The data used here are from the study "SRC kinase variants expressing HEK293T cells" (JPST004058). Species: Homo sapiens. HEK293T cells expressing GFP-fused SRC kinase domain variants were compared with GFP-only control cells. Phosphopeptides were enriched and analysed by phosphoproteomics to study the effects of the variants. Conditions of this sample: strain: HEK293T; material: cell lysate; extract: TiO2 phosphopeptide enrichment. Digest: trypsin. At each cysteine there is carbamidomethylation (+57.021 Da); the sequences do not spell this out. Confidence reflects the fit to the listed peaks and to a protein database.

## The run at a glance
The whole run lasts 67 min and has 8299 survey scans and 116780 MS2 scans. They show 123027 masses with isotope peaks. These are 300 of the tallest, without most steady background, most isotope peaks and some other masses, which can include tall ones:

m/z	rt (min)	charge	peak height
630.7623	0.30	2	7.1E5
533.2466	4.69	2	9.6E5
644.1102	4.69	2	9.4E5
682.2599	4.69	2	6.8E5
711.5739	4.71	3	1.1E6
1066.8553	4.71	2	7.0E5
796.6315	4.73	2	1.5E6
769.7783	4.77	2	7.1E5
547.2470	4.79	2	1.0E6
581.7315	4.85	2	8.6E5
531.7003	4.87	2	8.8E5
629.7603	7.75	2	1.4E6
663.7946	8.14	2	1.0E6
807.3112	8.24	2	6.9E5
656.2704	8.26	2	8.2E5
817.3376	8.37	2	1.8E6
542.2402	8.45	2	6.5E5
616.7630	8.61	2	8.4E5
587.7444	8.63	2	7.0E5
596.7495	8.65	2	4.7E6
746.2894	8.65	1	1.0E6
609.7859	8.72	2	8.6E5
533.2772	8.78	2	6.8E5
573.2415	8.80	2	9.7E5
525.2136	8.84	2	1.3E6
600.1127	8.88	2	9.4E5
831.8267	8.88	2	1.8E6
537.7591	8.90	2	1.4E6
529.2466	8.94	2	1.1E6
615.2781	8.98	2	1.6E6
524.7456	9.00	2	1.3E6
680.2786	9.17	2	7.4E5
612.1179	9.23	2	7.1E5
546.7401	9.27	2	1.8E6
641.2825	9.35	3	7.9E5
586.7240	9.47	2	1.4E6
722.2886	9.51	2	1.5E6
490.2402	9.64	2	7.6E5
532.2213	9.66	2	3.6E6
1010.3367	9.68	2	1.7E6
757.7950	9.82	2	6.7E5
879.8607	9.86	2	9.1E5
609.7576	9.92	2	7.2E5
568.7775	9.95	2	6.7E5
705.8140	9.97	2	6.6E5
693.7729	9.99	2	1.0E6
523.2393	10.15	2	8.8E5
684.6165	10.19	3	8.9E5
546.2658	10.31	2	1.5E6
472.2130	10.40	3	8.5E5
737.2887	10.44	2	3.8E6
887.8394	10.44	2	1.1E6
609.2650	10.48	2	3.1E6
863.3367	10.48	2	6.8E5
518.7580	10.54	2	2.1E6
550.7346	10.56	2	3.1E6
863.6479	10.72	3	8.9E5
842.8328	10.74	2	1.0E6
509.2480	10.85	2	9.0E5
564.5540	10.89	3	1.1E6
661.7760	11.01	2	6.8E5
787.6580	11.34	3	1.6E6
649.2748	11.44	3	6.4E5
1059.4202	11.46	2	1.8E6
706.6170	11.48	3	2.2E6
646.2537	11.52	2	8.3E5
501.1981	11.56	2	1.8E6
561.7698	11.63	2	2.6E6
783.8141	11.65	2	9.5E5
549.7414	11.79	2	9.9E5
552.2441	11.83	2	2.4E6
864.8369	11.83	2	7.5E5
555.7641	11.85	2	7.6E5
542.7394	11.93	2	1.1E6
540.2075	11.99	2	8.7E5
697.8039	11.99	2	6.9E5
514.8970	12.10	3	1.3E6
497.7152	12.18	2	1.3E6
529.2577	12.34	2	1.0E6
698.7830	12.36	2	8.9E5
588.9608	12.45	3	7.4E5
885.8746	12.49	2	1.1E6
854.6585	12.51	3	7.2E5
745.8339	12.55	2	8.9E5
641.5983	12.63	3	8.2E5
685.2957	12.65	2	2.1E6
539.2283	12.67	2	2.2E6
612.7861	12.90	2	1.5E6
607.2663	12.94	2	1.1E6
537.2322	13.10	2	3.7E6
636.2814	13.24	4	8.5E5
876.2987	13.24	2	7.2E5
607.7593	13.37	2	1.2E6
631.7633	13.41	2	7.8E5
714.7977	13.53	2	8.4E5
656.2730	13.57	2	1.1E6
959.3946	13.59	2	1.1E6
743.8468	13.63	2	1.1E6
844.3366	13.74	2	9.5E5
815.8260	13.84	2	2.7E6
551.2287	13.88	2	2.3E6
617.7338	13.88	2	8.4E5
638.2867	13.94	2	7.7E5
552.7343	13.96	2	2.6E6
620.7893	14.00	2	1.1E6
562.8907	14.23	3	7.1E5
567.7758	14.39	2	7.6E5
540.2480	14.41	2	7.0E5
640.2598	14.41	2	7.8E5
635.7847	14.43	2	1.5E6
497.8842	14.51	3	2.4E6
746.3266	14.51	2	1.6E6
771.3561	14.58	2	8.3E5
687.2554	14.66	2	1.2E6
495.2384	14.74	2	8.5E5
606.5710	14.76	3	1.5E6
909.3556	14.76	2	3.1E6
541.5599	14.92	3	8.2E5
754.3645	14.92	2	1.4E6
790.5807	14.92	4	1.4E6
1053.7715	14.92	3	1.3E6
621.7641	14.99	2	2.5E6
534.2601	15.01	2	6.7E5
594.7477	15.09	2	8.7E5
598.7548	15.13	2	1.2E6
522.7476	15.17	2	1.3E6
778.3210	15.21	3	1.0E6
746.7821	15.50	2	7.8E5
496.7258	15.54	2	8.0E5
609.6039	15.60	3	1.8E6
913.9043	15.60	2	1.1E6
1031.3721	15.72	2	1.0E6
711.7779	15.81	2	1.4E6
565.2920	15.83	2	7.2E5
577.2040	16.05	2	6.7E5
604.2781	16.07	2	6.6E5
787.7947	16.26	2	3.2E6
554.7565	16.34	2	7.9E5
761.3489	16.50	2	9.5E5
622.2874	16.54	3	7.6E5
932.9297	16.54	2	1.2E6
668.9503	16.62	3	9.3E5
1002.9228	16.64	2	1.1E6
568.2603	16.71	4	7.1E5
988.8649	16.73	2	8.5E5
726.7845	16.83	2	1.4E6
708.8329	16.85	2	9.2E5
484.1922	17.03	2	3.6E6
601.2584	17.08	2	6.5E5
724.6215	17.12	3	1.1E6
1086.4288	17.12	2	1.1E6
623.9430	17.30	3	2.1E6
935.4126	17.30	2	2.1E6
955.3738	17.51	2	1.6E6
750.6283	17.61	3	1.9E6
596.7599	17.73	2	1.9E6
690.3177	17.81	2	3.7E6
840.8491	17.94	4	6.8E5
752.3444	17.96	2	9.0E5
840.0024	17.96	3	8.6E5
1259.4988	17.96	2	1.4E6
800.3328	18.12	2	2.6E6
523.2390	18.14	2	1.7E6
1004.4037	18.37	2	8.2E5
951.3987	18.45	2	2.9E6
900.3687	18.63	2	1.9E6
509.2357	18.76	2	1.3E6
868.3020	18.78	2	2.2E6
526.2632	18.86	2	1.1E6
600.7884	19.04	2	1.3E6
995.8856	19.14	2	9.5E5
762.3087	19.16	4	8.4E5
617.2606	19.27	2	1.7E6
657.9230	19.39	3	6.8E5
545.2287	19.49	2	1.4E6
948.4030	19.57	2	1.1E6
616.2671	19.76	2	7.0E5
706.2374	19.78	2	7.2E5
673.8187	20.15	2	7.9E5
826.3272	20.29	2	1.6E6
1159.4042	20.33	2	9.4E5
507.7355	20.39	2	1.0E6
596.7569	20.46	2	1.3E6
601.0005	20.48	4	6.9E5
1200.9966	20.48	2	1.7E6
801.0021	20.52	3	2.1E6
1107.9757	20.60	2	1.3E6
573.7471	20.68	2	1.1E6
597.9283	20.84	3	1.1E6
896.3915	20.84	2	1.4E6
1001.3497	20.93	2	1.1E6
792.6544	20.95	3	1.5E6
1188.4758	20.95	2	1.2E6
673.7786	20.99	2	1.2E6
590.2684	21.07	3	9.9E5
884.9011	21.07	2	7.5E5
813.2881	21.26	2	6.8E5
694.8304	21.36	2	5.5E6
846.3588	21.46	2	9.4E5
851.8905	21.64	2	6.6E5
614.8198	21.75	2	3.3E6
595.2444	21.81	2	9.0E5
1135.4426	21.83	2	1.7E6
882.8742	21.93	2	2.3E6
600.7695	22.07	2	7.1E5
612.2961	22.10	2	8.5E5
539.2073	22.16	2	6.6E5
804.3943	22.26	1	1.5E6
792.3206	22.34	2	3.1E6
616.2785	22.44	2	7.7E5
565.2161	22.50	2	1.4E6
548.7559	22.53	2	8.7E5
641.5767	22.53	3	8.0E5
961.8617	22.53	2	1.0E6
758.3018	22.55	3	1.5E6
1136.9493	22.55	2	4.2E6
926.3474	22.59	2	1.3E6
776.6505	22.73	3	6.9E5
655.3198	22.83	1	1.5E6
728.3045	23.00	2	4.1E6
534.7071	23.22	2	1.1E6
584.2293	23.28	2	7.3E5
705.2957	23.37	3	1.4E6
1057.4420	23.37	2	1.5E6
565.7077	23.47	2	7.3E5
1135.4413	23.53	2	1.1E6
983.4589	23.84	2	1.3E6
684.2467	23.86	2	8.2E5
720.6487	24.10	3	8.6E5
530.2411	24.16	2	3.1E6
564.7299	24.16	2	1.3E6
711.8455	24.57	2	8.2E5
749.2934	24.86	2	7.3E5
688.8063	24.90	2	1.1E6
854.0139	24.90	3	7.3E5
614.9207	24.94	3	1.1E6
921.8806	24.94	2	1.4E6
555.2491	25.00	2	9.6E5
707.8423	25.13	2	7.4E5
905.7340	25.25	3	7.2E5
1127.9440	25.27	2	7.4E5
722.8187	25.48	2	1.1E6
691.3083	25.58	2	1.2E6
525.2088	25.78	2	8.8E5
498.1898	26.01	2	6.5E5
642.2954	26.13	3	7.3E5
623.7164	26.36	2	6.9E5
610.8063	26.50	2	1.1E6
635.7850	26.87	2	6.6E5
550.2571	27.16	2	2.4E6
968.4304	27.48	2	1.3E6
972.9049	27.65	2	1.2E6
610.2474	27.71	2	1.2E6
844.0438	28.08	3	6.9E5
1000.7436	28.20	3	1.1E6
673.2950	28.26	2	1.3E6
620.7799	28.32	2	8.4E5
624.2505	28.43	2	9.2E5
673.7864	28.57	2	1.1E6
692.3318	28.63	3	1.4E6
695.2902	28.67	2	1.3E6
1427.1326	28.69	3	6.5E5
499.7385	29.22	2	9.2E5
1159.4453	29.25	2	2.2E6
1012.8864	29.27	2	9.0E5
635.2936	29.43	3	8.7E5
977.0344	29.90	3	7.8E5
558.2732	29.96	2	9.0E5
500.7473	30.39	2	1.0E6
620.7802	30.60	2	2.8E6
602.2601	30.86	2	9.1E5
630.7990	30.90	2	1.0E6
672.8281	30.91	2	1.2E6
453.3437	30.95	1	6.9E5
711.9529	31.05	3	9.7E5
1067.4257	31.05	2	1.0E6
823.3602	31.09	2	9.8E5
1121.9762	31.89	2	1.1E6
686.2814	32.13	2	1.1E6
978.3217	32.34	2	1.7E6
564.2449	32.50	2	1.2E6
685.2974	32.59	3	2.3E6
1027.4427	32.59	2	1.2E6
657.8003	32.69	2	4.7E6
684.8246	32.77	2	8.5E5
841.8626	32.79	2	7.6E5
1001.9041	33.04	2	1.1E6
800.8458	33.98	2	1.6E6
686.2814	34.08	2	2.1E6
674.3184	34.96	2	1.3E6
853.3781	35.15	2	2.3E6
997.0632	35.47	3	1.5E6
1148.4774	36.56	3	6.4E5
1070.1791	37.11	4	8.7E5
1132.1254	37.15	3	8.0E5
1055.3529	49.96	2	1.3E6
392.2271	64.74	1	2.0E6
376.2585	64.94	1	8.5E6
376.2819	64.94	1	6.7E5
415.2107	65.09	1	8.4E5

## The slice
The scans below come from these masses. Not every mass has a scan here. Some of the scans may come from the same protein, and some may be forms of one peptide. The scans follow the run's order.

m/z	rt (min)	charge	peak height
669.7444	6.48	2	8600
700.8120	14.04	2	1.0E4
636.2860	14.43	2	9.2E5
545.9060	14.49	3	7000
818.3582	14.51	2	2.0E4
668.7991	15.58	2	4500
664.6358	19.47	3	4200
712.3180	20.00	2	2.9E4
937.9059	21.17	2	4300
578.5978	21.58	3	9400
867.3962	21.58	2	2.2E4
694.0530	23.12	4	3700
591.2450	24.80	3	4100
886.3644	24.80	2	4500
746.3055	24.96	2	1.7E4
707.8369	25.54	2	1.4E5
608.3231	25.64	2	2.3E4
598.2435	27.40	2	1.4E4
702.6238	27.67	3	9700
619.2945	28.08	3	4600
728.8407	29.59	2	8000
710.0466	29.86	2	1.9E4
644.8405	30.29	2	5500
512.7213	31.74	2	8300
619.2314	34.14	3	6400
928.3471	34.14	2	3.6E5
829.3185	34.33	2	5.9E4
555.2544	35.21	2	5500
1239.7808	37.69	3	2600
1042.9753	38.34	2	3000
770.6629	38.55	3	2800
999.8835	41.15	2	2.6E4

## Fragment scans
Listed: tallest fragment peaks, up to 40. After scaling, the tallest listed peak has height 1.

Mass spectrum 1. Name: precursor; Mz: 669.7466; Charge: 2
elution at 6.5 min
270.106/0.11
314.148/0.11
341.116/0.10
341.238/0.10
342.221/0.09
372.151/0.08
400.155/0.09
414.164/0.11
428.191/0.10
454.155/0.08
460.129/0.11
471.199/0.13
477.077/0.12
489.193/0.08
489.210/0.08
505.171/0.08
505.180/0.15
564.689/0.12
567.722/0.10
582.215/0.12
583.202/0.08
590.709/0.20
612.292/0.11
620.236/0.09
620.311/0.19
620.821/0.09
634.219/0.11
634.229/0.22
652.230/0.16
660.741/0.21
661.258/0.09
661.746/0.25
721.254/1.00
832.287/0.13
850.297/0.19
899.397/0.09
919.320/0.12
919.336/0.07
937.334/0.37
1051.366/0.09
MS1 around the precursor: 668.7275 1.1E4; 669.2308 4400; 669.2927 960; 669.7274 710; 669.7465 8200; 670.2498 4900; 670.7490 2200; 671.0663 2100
Peak assignments:
m/z 505.180: y3+
m/z 634.219: y4+
m/z 721.254: y5+
m/z 850.297: y6+
m/z 937.334: y7+
m/z 1051.366: y8+
m/z 590.709: y9++
m/z 634.229: y10++
m/z 489.193: b5+
m/z 832.287: y6-H2O+
m/z 919.320: y7-H2O+
m/z 270.106: b3-H2O+
m/z 660.741: prec-H2O++
Rank 1: ASENSESEY[Phospho]SR
Chance of being right: 99%
Lower-ranked matches: n/a
Protein: Putative RNA polymerase II subunit B1 CTD phosphatase RPAP2 (RPAP2, Q8IXW5)

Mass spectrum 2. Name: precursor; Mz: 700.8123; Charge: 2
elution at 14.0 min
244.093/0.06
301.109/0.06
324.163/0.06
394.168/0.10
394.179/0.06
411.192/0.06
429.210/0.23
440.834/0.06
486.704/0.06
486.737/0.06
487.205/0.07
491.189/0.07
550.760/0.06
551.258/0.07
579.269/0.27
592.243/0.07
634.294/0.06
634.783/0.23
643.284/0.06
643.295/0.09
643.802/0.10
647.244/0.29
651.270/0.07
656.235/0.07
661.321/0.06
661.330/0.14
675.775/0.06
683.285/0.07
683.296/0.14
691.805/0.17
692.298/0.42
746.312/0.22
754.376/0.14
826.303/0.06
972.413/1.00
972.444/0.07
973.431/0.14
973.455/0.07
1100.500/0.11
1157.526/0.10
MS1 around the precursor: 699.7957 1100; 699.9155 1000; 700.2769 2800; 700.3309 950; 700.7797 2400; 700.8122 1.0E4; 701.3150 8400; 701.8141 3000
Peak assignments:
m/z 647.244: y5+
m/z 746.312: y6+
m/z 972.413: y8+
m/z 486.704: y8++
m/z 1100.500: y9+
m/z 550.760: y9++
m/z 1157.526: y10+
m/z 579.269: y10++
m/z 643.295: y11++
m/z 244.093: b2+
m/z 301.109: b3+
m/z 429.210: b4+
m/z 754.376: b7+
m/z 592.243: b10++
m/z 634.294: y11-H2O++
m/z 634.783: y11-NH3++
m/z 411.192: b4-H2O+
m/z 691.805: prec-H2O++
m/z 692.298: prec-NH3++
m/z 487.205: y8++ isotope
m/z 551.258: y9++ isotope
m/z 643.802: y11++ isotope
Rank 1: DQGKPEVGEY[Phospho]AK
Chance of being right: 99%
Lower-ranked matches: n/a
Protein: Citron Rho-interacting kinase (CIT, O14578)

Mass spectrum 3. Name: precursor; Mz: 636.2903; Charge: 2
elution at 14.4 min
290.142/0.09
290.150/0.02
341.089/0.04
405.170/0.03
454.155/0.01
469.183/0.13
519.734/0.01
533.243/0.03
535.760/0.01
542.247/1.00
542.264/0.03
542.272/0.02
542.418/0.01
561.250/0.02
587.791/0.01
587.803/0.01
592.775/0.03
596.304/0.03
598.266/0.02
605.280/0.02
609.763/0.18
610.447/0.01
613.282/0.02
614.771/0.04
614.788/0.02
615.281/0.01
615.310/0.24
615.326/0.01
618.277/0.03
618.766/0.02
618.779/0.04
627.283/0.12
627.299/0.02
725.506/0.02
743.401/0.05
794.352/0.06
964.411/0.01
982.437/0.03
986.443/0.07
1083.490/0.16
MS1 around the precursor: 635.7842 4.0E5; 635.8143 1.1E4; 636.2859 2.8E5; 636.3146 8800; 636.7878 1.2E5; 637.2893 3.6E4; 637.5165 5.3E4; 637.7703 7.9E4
Peak assignments:
m/z 290.142: y2+
m/z 405.170: y3+
m/z 615.310: y5+
m/z 743.401: y6+
m/z 986.443: y7+
m/z 1083.490: y8+
m/z 542.247: y8++
m/z 592.775: y9++
m/z 982.437: b8+
m/z 533.243: y8-H2O++
m/z 964.411: b8-H2O+
m/z 627.283: prec-H2O++
m/z 341.089: internal PY[Phospho]
m/z 469.183: internal PY[Phospho]K
m/z 794.352: internal PY[Phospho]KPID
Rank 1: STPY[Phospho]KPIDDR
Chance of being right: 99%
Lower-ranked matches: n/a
Protein: ATPase family gene 2 protein homolog A (AFG2A, Q8NB90)

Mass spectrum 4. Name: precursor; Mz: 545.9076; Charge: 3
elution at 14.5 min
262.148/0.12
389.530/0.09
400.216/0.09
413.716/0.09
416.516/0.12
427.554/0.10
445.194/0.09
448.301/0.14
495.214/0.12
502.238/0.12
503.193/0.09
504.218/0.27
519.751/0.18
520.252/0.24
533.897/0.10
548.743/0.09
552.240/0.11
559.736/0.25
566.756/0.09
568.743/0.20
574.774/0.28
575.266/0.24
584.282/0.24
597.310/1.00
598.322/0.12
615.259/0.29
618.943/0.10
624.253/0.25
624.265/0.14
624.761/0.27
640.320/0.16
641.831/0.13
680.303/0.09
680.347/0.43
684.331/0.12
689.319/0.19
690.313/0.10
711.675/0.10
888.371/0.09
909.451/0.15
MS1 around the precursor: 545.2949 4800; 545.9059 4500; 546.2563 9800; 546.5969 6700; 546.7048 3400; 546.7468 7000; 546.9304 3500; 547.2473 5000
Peak assignments:
m/z 262.148: y2+
m/z 597.310: y5+
m/z 504.218: y8++
m/z 568.743: y9++
m/z 689.319: y11++
m/z 680.347: y6-H3PO4+
m/z 888.371: y7-H2O+
m/z 909.451: y8-H3PO4+
m/z 495.214: y8-H2O++
m/z 519.751: y9-H3PO4++
m/z 559.736: y9-H2O++
m/z 624.253: y10-NH3++
m/z 640.320: y11-H3PO4++
m/z 680.303: y11-H2O++
Rank 1: EEIQETQT[Phospho]PTHSR
Chance of being right: 95%
Lower-ranked matches: n/a
Protein: MKI67 FHA domain-interacting nucleolar phosphoprotein (NIFK, Q9BYG3)

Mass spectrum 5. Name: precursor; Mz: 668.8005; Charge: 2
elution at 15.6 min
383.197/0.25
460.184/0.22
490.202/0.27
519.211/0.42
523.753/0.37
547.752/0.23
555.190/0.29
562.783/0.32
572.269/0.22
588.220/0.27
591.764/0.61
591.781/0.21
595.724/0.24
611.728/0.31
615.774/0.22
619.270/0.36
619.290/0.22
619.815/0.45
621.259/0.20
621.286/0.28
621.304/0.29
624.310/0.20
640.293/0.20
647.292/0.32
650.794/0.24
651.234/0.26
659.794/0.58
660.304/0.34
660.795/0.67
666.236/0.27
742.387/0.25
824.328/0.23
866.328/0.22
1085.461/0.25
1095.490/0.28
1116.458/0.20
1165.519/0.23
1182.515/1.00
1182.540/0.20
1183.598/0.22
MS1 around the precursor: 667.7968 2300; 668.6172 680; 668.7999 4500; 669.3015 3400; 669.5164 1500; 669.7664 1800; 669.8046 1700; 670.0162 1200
Peak assignments:
m/z 1085.461: y8+
m/z 1182.515: y9+
m/z 591.764: y9++
m/z 640.293: y10++
m/z 619.815: prec-H3PO4++
m/z 659.794: prec-H2O++
Rank 1: GPPTY[Phospho]NEHITK
Chance of being right: 85%
Lower-ranked matches: something unlisted, probability 15%
Protein: Citron Rho-interacting kinase (CIT, O14578)

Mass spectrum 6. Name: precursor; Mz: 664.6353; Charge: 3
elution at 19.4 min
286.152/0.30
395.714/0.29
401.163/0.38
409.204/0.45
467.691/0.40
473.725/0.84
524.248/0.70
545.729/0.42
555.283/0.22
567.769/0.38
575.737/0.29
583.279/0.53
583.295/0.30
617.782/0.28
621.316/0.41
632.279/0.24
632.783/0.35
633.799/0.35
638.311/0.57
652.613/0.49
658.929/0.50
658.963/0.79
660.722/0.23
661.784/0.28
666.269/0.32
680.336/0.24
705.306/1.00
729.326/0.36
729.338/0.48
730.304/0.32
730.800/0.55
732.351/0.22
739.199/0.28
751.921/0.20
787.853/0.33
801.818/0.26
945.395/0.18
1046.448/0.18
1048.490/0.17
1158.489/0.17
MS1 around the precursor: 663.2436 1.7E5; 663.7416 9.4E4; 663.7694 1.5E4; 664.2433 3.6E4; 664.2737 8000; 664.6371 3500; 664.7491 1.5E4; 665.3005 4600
Peak assignments:
m/z 632.279: y4+
m/z 729.338: y5+
m/z 945.395: y7+
m/z 1046.448: y8+
m/z 705.306: y11++
m/z 286.152: b2+
m/z 583.279: b5+
m/z 680.336: b6+
m/z 409.204: b7++
m/z 473.725: b8++
m/z 524.248: b9++
m/z 567.769: b10++
m/z 1158.489: y9-NH3+
m/z 658.963: prec-NH3+++
Rank 1: REPAEPHETSEPTY[Phospho]LR
Chance of being right: 99%
Lower-ranked matches: n/a
Protein: Methylcytosine dioxygenase TET2 (TET2, Q6N021)

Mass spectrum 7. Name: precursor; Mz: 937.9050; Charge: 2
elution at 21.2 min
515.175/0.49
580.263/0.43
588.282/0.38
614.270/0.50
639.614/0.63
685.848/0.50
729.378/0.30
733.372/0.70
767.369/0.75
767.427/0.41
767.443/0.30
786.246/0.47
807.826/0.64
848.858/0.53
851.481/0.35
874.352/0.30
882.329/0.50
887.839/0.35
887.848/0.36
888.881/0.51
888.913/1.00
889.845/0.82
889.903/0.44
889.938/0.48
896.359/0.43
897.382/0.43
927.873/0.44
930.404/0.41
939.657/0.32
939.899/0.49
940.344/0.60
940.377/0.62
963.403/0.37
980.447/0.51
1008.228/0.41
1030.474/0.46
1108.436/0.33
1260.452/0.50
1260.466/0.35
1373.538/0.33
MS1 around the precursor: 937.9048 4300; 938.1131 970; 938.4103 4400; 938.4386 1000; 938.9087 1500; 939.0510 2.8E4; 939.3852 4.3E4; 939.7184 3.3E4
Peak assignments:
m/z 767.369: y6+
m/z 729.378: b7+
m/z 896.359: b8+
m/z 1108.436: b10+
m/z 888.913: prec-H3PO4++
Rank 1: GSQNSRVS[Phospho]PDFTQESR
Chance of being right: 25%
Lower-ranked matches: GSQNS[Phospho]RVSPDFTQESR, probability 15%; GS[Phospho]QNSRVSPDFTQESR, probability 15%; something unlisted, probability 45%
The doubt is over which residue is modified.
Protein: Methylcytosine dioxygenase TET2 (TET2, Q6N021), if the peptide is right

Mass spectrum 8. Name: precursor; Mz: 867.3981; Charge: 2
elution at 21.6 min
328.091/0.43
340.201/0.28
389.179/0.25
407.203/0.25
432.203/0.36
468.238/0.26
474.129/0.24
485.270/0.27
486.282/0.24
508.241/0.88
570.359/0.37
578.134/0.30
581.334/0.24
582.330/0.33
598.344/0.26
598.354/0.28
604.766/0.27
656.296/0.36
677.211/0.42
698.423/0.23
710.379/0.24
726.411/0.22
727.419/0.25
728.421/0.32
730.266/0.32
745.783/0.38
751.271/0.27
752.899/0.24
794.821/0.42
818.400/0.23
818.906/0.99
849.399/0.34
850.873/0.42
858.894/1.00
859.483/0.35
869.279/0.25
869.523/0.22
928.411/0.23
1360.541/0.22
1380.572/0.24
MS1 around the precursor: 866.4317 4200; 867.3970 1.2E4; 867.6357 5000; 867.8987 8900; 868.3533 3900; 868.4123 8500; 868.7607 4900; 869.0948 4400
Peak assignments:
m/z 508.241: y4+
m/z 751.271: y5+
m/z 485.270: b4+
m/z 598.354: b5+
m/z 726.411: b6+
m/z 1360.541: y10-NH3+
m/z 604.766: b9-H2O++
m/z 570.359: a5+
m/z 818.400: prec-H3PO4++
m/z 474.129: internal EY[Phospho]T
Rank 1: KVEQLQQEY[Phospho]TEMK
Chance of being right: 90%
Lower-ranked matches: KVEQLQQEYT[Phospho]EMK, probability 5%
The doubt is over which residue is modified.
Protein: E3 ubiquitin/ISG15 ligase TRIM25 (TRIM25, Q14258)

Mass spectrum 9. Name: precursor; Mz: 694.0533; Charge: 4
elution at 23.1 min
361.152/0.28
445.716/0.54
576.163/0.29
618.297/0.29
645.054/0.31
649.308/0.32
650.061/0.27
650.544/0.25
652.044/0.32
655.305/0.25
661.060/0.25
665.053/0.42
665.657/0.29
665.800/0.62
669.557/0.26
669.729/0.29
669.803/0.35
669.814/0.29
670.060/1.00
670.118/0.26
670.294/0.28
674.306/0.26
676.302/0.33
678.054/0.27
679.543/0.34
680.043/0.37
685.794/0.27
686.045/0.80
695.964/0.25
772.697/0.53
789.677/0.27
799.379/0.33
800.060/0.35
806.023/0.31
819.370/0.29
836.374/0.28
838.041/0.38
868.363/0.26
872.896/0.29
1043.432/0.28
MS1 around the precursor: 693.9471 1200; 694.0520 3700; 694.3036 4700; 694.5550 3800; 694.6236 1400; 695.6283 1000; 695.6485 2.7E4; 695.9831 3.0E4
Peak assignments:
m/z 445.716: y7++
m/z 1043.432: y17++
m/z 695.964: y17+++
m/z 838.041: y21+++
m/z 361.152: b3+
m/z 669.557: prec-H3PO4++++
m/z 678.054: prec-CH4SO++++
m/z 669.803: prec-H3PO4++++ isotope
m/z 669.814: prec-H3PO4++++ isotope
m/z 670.060: prec-H3PO4++++ 2nd isotope
Rank 1: NM[Oxidation]VDLVNTHHLHS[Phospho]SSDDEDDRLK
Chance of being right: 20%
Lower-ranked matches: NM[Oxidation]VDLVNTHHLHSS[Phospho]SDDEDDRLK, probability 20%; NM[Oxidation]VDLVNTHHLHSSS[Phospho]DDEDDRLK, probability 10%; NM[Oxidation]VDLVNT[Phospho]HHLHSSSDDEDDRLK, probability 5%; something unlisted, probability 45%
The doubt is over which residue is modified.
Protein: Serine/threonine-protein phosphatase 6 regulatory subunit 1 (PPP6R1, Q9UPN7), if the peptide is right

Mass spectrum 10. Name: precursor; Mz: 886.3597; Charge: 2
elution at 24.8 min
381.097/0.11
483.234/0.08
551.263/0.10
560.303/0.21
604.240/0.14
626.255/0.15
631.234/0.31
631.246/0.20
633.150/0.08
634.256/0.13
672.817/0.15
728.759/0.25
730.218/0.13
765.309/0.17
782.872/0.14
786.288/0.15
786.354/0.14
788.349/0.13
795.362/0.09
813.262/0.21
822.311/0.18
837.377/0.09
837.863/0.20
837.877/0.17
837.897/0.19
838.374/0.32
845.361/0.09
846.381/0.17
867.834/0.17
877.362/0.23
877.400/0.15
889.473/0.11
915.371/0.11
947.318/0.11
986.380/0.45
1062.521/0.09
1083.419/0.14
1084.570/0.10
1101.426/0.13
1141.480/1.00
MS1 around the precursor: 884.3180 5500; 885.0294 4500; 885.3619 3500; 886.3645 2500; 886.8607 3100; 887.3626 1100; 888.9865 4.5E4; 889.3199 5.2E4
Peak assignments:
m/z 786.354: y6+
m/z 915.371: y7+
m/z 1141.480: y9+
m/z 381.097: b2+
m/z 631.234: b4+
m/z 986.380: b7+
m/z 1083.419: b8+
m/z 837.377: prec-H3PO4++
m/z 877.362: prec-H2O++
m/z 837.877: prec-H3PO4++ isotope
m/z 838.374: prec-H3PO4++ 2nd isotope
Rank 1: HY[Phospho]LHPEEPEY[Phospho]LGK
Chance of being right: 90%
Lower-ranked matches: n/a
Protein: Calmodulin-regulated spectrin-associated protein 1 (CAMSAP1, Q5T5Y3)

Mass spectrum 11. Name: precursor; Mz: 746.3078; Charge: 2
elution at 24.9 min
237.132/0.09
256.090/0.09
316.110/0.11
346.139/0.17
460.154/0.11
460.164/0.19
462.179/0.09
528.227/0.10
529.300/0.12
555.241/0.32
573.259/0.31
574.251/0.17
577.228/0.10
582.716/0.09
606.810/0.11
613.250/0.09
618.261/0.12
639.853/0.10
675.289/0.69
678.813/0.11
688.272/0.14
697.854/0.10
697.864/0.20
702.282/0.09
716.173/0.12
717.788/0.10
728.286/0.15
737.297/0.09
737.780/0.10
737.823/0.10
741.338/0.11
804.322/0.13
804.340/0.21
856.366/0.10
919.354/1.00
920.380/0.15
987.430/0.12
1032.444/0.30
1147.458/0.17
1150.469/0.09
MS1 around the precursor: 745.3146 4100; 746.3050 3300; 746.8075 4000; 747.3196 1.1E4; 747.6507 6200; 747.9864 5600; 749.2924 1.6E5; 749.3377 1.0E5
Peak assignments:
m/z 618.261: y4+
m/z 675.289: y5+
m/z 804.322: y6+
m/z 919.354: y7+
m/z 1032.444: y8+
m/z 1147.458: y9+
m/z 717.788: y12++
m/z 460.164: b5+
m/z 688.272: b7+
m/z 987.430: b10+
m/z 256.090: b3-H2O+
m/z 555.241: b6-H2O+
m/z 737.297: prec-H2O++
m/z 737.780: prec-NH3++
m/z 316.110: internal EAD
Rank 1: GSEADIDEGLY[Phospho]SR
Chance of being right: 99%
Lower-ranked matches: n/a
Protein: Ubiquitin-like modifier-activating enzyme 1 (UBA1, P22314)

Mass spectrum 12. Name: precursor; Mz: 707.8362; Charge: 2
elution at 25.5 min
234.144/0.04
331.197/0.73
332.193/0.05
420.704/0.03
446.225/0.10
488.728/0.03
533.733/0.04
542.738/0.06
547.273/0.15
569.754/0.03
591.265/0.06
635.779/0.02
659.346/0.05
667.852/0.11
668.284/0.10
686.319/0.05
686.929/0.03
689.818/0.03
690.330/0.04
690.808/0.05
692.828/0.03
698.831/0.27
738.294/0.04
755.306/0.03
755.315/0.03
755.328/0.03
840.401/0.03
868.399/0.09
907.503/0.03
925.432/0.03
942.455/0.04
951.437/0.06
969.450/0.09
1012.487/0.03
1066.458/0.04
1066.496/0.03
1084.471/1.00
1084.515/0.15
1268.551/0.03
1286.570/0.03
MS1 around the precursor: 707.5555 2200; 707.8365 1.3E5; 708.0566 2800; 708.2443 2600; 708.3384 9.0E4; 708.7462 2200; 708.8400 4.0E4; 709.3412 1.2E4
Peak assignments: no assignments
Rank 1: none found

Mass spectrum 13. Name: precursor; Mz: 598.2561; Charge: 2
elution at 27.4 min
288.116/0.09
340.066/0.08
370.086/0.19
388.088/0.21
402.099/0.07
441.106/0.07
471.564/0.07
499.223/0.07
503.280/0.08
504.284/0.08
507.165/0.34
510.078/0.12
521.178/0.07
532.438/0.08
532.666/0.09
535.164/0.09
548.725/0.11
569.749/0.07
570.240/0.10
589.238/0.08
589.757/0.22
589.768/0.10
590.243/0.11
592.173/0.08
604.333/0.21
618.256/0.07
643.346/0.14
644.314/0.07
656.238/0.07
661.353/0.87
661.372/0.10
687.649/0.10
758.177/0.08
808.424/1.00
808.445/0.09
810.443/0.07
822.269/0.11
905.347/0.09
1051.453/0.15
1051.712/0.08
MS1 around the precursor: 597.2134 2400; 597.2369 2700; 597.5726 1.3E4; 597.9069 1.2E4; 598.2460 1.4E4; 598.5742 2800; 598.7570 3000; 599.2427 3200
Peak assignments:
m/z 503.280: y4+
m/z 604.333: y5+
m/z 661.353: y6+
m/z 808.424: y7+
m/z 1051.453: y8+
m/z 569.749: y9++
m/z 388.088: b3+
m/z 535.164: b4+
m/z 592.173: b5+
m/z 822.269: b7+
m/z 643.346: y6-H2O+
m/z 644.314: y6-NH3+
m/z 370.086: b3-H2O+
m/z 507.165: a4+
Rank 1: GSY[Phospho]FGTENLK
Chance of being right: 99%
Lower-ranked matches: n/a
Protein: Nuclear RNA export factor 1 (NXF1, Q9UBU9)

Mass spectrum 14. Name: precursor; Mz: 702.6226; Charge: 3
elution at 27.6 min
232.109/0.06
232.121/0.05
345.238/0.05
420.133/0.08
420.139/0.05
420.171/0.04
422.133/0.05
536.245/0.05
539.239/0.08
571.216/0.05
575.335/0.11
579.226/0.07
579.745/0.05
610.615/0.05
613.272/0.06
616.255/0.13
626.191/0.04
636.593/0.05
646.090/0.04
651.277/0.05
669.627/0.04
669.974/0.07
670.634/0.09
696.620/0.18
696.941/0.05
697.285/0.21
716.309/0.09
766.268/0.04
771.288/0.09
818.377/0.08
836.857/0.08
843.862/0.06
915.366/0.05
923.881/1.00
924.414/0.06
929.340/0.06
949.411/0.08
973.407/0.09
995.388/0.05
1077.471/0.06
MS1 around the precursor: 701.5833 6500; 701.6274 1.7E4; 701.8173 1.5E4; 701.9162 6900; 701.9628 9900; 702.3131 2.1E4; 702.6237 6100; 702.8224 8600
Peak assignments:
m/z 575.335: y5+
m/z 818.377: y6+
m/z 949.411: y7+
m/z 1077.471: y8+
m/z 539.239: y8++
m/z 843.862: y13++
m/z 923.881: y14++
m/z 616.255: y14+++
m/z 973.407: y15++
m/z 420.139: b3+
m/z 579.226: b9++
m/z 766.268: b11++
m/z 915.366: y14-NH3++
m/z 232.109: a2+
m/z 669.974: prec-H3PO4+++
m/z 696.620: prec-H2O+++
m/z 696.941: prec-NH3+++
Rank 1: CVCQQHSEQMY[Phospho]SDLIK
Chance of being right: 90%
Lower-ranked matches: n/a
Protein: CDK2-associated and cullin domain-containing protein 1 (CACUL1, Q86Y37)

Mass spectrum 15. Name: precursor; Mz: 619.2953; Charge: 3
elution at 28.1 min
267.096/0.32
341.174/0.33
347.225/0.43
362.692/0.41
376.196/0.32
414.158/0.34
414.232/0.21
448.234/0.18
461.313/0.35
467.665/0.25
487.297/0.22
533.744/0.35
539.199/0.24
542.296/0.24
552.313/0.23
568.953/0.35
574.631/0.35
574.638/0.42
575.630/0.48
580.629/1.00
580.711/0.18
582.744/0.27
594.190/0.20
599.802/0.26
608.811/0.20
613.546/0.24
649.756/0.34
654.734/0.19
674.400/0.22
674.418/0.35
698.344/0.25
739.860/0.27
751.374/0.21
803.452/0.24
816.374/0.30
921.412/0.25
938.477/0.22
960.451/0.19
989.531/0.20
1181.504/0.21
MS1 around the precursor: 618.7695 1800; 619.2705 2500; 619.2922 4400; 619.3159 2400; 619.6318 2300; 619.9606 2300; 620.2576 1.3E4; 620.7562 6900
Peak assignments:
m/z 347.225: y3+
m/z 674.400: y6+
m/z 803.452: y7+
m/z 989.531: y9+
m/z 414.232: b4+
m/z 542.296: b5+
m/z 608.811: y12-H3PO4++
m/z 698.344: b7-H3PO4+
Rank 1: KVDAQSS[Phospho]AGEEDVLLSK
Chance of being right: 65%
Lower-ranked matches: KVDAQS[Phospho]SAGEEDVLLSK, probability 25%
The doubt is over which residue is modified.
Protein: Ubiquitin carboxyl-terminal hydrolase 32 (USP32, Q8NFA0)

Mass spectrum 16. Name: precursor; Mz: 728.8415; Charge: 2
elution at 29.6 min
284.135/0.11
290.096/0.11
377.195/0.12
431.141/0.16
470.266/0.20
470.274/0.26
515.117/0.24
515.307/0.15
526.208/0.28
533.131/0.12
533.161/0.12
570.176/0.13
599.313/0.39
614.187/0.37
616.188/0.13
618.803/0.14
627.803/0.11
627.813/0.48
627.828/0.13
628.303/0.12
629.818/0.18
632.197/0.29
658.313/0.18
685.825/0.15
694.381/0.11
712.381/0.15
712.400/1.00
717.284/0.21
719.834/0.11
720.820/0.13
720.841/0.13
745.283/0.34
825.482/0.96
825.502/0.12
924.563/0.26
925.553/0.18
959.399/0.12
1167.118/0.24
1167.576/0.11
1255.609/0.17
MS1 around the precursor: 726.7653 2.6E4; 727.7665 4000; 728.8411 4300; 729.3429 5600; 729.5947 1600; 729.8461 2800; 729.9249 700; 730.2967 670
Peak assignments:
m/z 470.274: y4+
m/z 599.313: y5+
m/z 712.400: y6+
m/z 825.482: y7+
m/z 924.563: y8+
m/z 1167.576: y9+
m/z 627.813: y10++
m/z 290.096: b3+
m/z 533.131: b4+
m/z 632.197: b5+
m/z 745.283: b6+
m/z 694.381: y6-H2O+
m/z 618.803: y10-H2O++
m/z 515.117: b4-H2O+
m/z 614.187: b5-H2O+
m/z 717.284: a6+
m/z 719.834: prec-H2O++
Rank 1: SDSY[Phospho]VLLEHSVK
Chance of being right: 99%
Lower-ranked matches: n/a
Protein: Anaphase-promoting complex subunit 5 (ANAPC5, Q9UJX4)

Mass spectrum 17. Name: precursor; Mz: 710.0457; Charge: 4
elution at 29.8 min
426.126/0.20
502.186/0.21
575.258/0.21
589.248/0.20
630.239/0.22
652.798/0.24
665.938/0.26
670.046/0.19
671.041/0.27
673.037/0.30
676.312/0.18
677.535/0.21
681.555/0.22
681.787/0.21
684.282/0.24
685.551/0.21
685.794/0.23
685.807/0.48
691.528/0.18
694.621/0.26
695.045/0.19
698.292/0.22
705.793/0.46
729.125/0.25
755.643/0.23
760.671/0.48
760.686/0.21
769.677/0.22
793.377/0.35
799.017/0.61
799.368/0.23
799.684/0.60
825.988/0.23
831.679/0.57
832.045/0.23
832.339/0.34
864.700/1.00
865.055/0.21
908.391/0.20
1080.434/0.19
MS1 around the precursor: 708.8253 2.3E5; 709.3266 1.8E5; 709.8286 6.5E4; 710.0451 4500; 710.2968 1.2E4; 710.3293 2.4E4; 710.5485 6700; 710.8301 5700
Peak assignments:
m/z 630.239: y10++
m/z 755.643: y18+++
m/z 831.679: y20+++
m/z 864.700: y21+++
m/z 908.391: y22+++
m/z 685.551: prec-H3PO4++++
m/z 705.793: prec-NH3++++
m/z 685.807: prec-H3PO4++++ isotope
Rank 1: NMVDLVNTHHLHS[Phospho]SS[Phospho]DDEDDRLK
Chance of being right: 15%
Lower-ranked matches: NMVDLVNTHHLHS[Phospho]S[Phospho]SDDEDDRLK, probability 15%; NMVDLVNTHHLHSS[Phospho]S[Phospho]DDEDDRLK, probability 10%; NMVDLVNT[Phospho]HHLHSSS[Phospho]DDEDDRLK, probability 5%; something unlisted, probability 55%
The doubt is over which residue is modified.
Protein: Serine/threonine-protein phosphatase 6 regulatory subunit 1 (PPP6R1, Q9UPN7), if the peptide is right

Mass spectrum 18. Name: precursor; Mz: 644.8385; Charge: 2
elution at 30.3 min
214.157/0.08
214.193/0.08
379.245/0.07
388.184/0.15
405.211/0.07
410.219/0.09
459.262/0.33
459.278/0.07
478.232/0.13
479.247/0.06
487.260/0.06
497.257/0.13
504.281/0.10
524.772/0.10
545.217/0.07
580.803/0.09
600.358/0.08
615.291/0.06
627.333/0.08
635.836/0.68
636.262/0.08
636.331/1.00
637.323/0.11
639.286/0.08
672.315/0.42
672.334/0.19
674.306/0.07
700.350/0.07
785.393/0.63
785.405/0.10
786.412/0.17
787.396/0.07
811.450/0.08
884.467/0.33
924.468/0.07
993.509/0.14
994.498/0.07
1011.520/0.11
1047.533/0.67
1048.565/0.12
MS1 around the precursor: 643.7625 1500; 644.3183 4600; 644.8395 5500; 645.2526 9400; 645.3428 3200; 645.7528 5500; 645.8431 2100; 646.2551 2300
Peak assignments:
m/z 478.232: y4+
m/z 615.291: y5+
m/z 672.315: y6+
m/z 785.393: y7+
m/z 884.467: y8+
m/z 1047.533: y9+
m/z 580.803: y10++
m/z 405.211: b3+
m/z 504.281: b4+
m/z 811.450: b7+
m/z 1011.520: b9+
m/z 388.184: b3-NH3+
m/z 487.260: b4-NH3+
m/z 993.509: b9-H2O+
m/z 994.498: b9-NH3+
m/z 497.257: b9-H2O++
m/z 214.157: a2+
m/z 635.836: prec-H2O++
m/z 636.331: prec-NH3++
Rank 1: QLYVLGHEAMK
Chance of being right: 99%
Lower-ranked matches: n/a
Protein: Ubiquitin-like modifier-activating enzyme 1 (UBA1, P22314)

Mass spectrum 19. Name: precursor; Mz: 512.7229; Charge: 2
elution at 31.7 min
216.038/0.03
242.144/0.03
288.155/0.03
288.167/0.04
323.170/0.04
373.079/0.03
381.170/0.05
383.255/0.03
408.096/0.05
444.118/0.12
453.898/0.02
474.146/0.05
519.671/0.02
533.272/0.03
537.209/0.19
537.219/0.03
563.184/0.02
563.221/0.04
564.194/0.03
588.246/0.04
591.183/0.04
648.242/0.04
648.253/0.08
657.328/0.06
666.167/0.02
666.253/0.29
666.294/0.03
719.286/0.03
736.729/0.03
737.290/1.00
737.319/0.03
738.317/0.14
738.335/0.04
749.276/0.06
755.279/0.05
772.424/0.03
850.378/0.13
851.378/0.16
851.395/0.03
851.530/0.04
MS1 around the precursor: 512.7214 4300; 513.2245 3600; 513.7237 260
Peak assignments:
m/z 537.209: y3+
m/z 666.253: y4+
m/z 737.290: y5+
m/z 850.378: y6+
m/z 288.155: b3+
m/z 648.242: y4-H2O+
m/z 719.286: y5-H2O+
m/z 373.079: internal EY[Phospho]
m/z 444.118: internal AEY[Phospho]
m/z 591.183: internal AEY[Phospho]F
Rank 1: SSLAEY[Phospho]FK
Chance of being right: 99%
Lower-ranked matches: n/a
Protein: Nuclear RNA export factor 1 (NXF1, Q9UBU9)

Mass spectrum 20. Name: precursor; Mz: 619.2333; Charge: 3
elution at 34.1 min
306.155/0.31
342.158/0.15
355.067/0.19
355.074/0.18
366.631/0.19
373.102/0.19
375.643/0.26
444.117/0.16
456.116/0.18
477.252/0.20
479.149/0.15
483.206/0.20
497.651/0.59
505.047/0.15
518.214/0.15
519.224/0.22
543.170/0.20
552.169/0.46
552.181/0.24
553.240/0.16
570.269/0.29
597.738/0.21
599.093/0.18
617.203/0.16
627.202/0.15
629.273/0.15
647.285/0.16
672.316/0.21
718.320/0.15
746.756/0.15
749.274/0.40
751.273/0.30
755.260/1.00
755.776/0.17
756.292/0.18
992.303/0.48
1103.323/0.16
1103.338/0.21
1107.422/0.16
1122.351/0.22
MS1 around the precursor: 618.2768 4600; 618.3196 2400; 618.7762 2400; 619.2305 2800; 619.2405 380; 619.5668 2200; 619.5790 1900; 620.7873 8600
Peak assignments:
m/z 306.155: y2+
m/z 749.274: y5+
m/z 992.303: y6+
m/z 755.260: y11++
m/z 1107.422: b9+
m/z 366.631: y5-NH3++
m/z 1103.323: y7-H2O+
m/z 552.169: y7-H2O++
m/z 746.756: y11-NH3++
m/z 570.269: b6-H2O+
m/z 718.320: b7-NH3+
m/z 444.117: internal EY[Phospho]A
Rank 1: FAQPGSFEY[Phospho]EY[Phospho]AMR
Chance of being right: 90%
Lower-ranked matches: n/a
Protein: Non-POU domain-containing octamer-binding protein (NONO, Q15233)

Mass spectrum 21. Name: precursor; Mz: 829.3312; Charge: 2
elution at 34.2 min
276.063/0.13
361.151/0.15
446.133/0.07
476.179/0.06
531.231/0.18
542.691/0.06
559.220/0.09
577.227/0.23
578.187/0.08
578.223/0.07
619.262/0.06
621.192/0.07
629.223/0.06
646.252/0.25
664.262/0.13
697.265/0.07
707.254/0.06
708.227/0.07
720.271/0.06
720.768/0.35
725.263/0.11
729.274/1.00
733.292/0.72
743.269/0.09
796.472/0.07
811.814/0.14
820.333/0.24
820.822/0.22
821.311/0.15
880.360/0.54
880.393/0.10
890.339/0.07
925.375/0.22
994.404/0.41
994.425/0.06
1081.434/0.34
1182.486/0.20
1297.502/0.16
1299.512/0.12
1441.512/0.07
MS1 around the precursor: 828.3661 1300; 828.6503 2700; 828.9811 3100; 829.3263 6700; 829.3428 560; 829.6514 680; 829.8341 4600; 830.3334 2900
Peak assignments:
m/z 531.231: y3+
m/z 646.252: y4+
m/z 733.292: y5+
m/z 880.360: y6+
m/z 994.404: y7+
m/z 1081.434: y8+
m/z 1182.486: y9+
m/z 1297.502: y10+
m/z 729.274: y11++
m/z 361.151: b3+
m/z 476.179: b4+
m/z 577.227: b5+
m/z 664.262: b6+
m/z 925.375: b8+
m/z 629.223: y4-NH3+
m/z 720.271: y11-H2O++
m/z 720.768: y11-NH3++
m/z 559.220: b5-H2O+
m/z 820.333: prec-H2O++
m/z 820.822: prec-NH3++
m/z 276.063: internal CD
Rank 1: SICDTSNFSDY[Phospho]IR
Chance of being right: 99%
Lower-ranked matches: n/a
Protein: Ubiquitin-like modifier-activating enzyme 1 (UBA1, P22314)

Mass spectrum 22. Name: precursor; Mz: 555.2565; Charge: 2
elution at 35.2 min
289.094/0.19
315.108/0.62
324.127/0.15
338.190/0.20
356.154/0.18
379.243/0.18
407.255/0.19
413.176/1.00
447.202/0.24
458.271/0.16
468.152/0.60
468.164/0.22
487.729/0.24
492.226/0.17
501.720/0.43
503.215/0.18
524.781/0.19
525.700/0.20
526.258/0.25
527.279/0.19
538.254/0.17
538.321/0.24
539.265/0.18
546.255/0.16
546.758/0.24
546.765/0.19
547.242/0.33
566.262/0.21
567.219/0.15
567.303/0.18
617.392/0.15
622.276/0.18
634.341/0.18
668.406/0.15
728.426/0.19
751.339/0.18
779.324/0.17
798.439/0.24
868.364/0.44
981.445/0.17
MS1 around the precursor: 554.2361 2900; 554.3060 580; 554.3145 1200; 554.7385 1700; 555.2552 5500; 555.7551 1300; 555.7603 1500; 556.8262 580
Peak assignments:
m/z 356.154: y3+
m/z 413.176: y4+
m/z 526.258: y5+
m/z 981.445: y8+
m/z 468.152: b3-NH3+
m/z 567.219: b4-NH3+
m/z 501.720: b8-H2O++
m/z 324.127: internal GHE
Rank 1: QLY[Phospho]VLGHEA
Chance of being right: 99%
Lower-ranked matches: n/a
Protein: Ubiquitin-like modifier-activating enzyme 1 (UBA1, P22314)

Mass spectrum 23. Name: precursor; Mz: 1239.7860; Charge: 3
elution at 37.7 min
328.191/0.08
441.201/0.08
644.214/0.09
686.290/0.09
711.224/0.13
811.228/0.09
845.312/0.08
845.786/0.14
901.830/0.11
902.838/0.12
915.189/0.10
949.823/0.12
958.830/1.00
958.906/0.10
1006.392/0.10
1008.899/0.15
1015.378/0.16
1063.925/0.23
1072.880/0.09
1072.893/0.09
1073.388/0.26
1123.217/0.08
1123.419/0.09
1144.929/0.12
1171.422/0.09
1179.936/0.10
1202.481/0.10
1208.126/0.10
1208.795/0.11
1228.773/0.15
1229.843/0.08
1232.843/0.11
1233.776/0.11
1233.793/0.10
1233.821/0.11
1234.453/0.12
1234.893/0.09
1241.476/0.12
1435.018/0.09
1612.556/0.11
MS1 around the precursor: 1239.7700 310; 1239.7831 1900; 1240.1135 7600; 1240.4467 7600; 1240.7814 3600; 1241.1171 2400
Peak assignments:
m/z 845.786: y15++
m/z 958.830: y17++
m/z 1015.378: y18++
m/z 1072.893: y19++
m/z 1179.936: y21++
m/z 949.823: y17-H2O++
m/z 1171.422: y21-NH3++
m/z 1233.776: prec-H2O+++
m/z 441.201: internal PEVD
Rank 1: FSEM[Oxidation]MNNMGGDEDVDLPEVDGADDDSQDS[Phospho]DDEK
Chance of being right: 20%
Lower-ranked matches: FSEMM[Oxidation]NNMGGDEDVDLPEVDGADDDSQDS[Phospho]DDEK, probability 20%; FSEMMNNM[Oxidation]GGDEDVDLPEVDGADDDSQDS[Phospho]DDEK, probability 15%; FSEMMNNM[Oxidation]GGDEDVDLPEVDGADDDS[Phospho]QDSDDEK, probability 5%; something unlisted, probability 40%
The doubt is over which residue is modified.
Protein: Prostaglandin E synthase 3 (PTGES3, Q15185), if the peptide is right

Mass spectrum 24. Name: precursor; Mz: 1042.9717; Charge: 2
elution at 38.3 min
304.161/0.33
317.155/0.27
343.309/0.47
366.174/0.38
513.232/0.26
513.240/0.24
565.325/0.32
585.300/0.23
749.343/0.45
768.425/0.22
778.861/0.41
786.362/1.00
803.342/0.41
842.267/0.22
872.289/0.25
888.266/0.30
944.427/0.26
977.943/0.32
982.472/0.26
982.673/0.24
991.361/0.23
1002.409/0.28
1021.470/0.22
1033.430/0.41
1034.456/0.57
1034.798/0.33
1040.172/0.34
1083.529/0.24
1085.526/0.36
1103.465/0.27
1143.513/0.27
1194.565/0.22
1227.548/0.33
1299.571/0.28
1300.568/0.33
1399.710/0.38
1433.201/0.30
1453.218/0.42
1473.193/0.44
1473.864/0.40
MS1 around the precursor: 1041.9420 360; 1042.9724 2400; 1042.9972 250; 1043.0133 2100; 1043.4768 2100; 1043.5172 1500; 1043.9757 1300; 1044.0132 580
Peak assignments:
m/z 304.161: y2+
m/z 1103.465: y8+
m/z 1299.571: y10+
m/z 749.343: y12++
m/z 786.362: b8+
m/z 982.472: b10+
m/z 1399.710: y12-H3PO4+
m/z 513.232: b5-H2O+
m/z 1034.456: prec-NH3++
m/z 1300.568: y10+ isotope
Rank 1: TVDSQGPTPVCT[Phospho]PTFLER
Chance of being right: 45%
Lower-ranked matches: TVDSQGPTPVCTPT[Phospho]FLER, probability 15%; something unlisted, probability 40%
The doubt is over which residue is modified.
Protein: MKI67 FHA domain-interacting nucleolar phosphoprotein (NIFK, Q9BYG3), if the peptide is right

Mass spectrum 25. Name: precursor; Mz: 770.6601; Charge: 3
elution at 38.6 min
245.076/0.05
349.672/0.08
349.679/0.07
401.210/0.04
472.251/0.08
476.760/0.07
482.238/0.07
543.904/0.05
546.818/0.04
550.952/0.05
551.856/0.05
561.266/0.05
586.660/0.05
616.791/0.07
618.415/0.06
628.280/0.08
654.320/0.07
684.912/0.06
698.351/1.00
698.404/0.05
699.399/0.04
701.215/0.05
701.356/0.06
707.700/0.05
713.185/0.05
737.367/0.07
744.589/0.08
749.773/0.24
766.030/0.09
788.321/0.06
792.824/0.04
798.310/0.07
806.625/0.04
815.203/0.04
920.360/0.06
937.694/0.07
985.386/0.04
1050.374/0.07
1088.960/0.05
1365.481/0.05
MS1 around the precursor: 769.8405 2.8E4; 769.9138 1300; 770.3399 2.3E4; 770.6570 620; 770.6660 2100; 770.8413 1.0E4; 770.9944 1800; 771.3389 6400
Peak assignments:
m/z 401.210: y3+
m/z 472.251: y4+
m/z 698.351: y6+
m/z 349.679: y6++
m/z 1050.374: b8+
m/z 749.773: b12++
m/z 1365.481: b11-H2O+
m/z 245.076: internal ED
Rank 1: KEDGTFY[Phospho]EFGEDIPEAPER picked at isotope +1
Chance of being right: 70%
Lower-ranked matches: something unlisted, probability 30%
Protein: Asparagine--tRNA ligase, cytoplasmic (NARS1, O43776), if the peptide is right

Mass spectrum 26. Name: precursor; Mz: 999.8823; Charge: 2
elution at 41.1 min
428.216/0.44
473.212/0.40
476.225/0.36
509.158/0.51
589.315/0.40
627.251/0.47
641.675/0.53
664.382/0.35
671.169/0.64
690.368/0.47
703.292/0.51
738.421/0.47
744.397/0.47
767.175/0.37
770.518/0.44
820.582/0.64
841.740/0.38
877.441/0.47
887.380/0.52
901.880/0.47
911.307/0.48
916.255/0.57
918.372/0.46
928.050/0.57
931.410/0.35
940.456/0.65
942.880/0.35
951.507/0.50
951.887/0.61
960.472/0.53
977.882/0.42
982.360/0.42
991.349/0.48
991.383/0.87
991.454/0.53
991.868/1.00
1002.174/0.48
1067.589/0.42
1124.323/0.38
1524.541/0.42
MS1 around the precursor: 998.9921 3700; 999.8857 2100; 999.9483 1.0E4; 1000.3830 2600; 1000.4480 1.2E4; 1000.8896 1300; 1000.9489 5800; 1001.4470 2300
Peak assignments:
m/z 476.225: y3+
m/z 589.315: y4+
m/z 690.368: y5+
m/z 509.158: b3+
m/z 991.383: prec-NH3++
Rank 1: HQY[Phospho]Y[Phospho]NQEWTLWDR
Chance of being right: 85%
Lower-ranked matches: something unlisted, probability 15%
Protein: Ubiquitin-like modifier-activating enzyme 1 (UBA1, P22314)

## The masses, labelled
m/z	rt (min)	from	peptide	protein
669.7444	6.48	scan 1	ASENSESEY[Phospho]SR	RPAP2
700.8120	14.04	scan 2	DQGKPEVGEY[Phospho]AK	CIT
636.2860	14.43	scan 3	STPY[Phospho]KPIDDR	AFG2A
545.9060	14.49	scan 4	EEIQETQT[Phospho]PTHSR	NIFK
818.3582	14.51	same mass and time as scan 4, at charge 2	EEIQETQT[Phospho]PTHSR	NIFK
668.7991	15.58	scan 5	GPPTY[Phospho]NEHITK	CIT
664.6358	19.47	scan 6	REPAEPHETSEPTY[Phospho]LR	TET2
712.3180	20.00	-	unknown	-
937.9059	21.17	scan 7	GSQNSRVS[Phospho]PDFTQESR (only a guess)	TET2, if the peptide is right
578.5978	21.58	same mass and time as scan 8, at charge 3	KVEQLQQEY[Phospho]TEMK (site uncertain)	TRIM25
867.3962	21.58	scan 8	KVEQLQQEY[Phospho]TEMK (site uncertain)	TRIM25
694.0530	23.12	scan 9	NM[Oxidation]VDLVNTHHLHS[Phospho]SSDDEDDRLK (only a guess)	PPP6R1, if the peptide is right
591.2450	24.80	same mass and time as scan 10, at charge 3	HY[Phospho]LHPEEPEY[Phospho]LGK	CAMSAP1
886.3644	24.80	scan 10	HY[Phospho]LHPEEPEY[Phospho]LGK	CAMSAP1
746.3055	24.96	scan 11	GSEADIDEGLY[Phospho]SR	UBA1
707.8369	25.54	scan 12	unknown	-
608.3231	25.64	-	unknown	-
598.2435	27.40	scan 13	GSY[Phospho]FGTENLK	NXF1
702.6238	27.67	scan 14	CVCQQHSEQMY[Phospho]SDLIK	CACUL1
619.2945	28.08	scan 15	KVDAQSS[Phospho]AGEEDVLLSK (site uncertain)	USP32
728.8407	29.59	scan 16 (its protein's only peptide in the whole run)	SDSY[Phospho]VLLEHSVK	ANAPC5 (rests on one peptide)
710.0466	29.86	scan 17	NMVDLVNTHHLHS[Phospho]SS[Phospho]DDEDDRLK (only a guess)	PPP6R1, if the peptide is right
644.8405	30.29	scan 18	QLYVLGHEAMK	UBA1
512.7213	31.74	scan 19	SSLAEY[Phospho]FK	NXF1
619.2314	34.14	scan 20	FAQPGSFEY[Phospho]EY[Phospho]AMR	NONO
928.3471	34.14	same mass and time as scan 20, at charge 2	FAQPGSFEY[Phospho]EY[Phospho]AMR	NONO
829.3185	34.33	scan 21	SICDTSNFSDY[Phospho]IR	UBA1
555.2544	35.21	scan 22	QLY[Phospho]VLGHEA	UBA1
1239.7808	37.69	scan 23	FSEM[Oxidation]MNNMGGDEDVDLPEVDGADDDSQDS[Phospho]DDEK (only a guess)	PTGES3, if the peptide is right
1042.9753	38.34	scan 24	TVDSQGPTPVCT[Phospho]PTFLER (only a guess)	NIFK, if the peptide is right
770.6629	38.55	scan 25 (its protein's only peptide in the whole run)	KEDGTFY[Phospho]EFGEDIPEAPER picked at isotope +1 (uncertain)	NARS1, if the peptide is right (rests on one peptide)
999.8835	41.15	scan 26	HQY[Phospho]Y[Phospho]NQEWTLWDR	UBA1

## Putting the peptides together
- Scans 2 and 5: 2 peptides of Citron Rho-interacting kinase (CIT, O14578). These scans cover residues 615-626 and 1925-1935 of its 2027 residues.
- Scans 11, 18, 21, 22 and 26: 5 peptides of Ubiquitin-like modifier-activating enzyme 1 (UBA1, P22314). These scans cover residues 45-68, 276-288 and 945-957 of its 1058 residues.
- Scans 13 and 19: 2 peptides of Nuclear RNA export factor 1 (NXF1, Q9UBU9). These scans cover residues 375-384 and 430-437 of its 619 residues.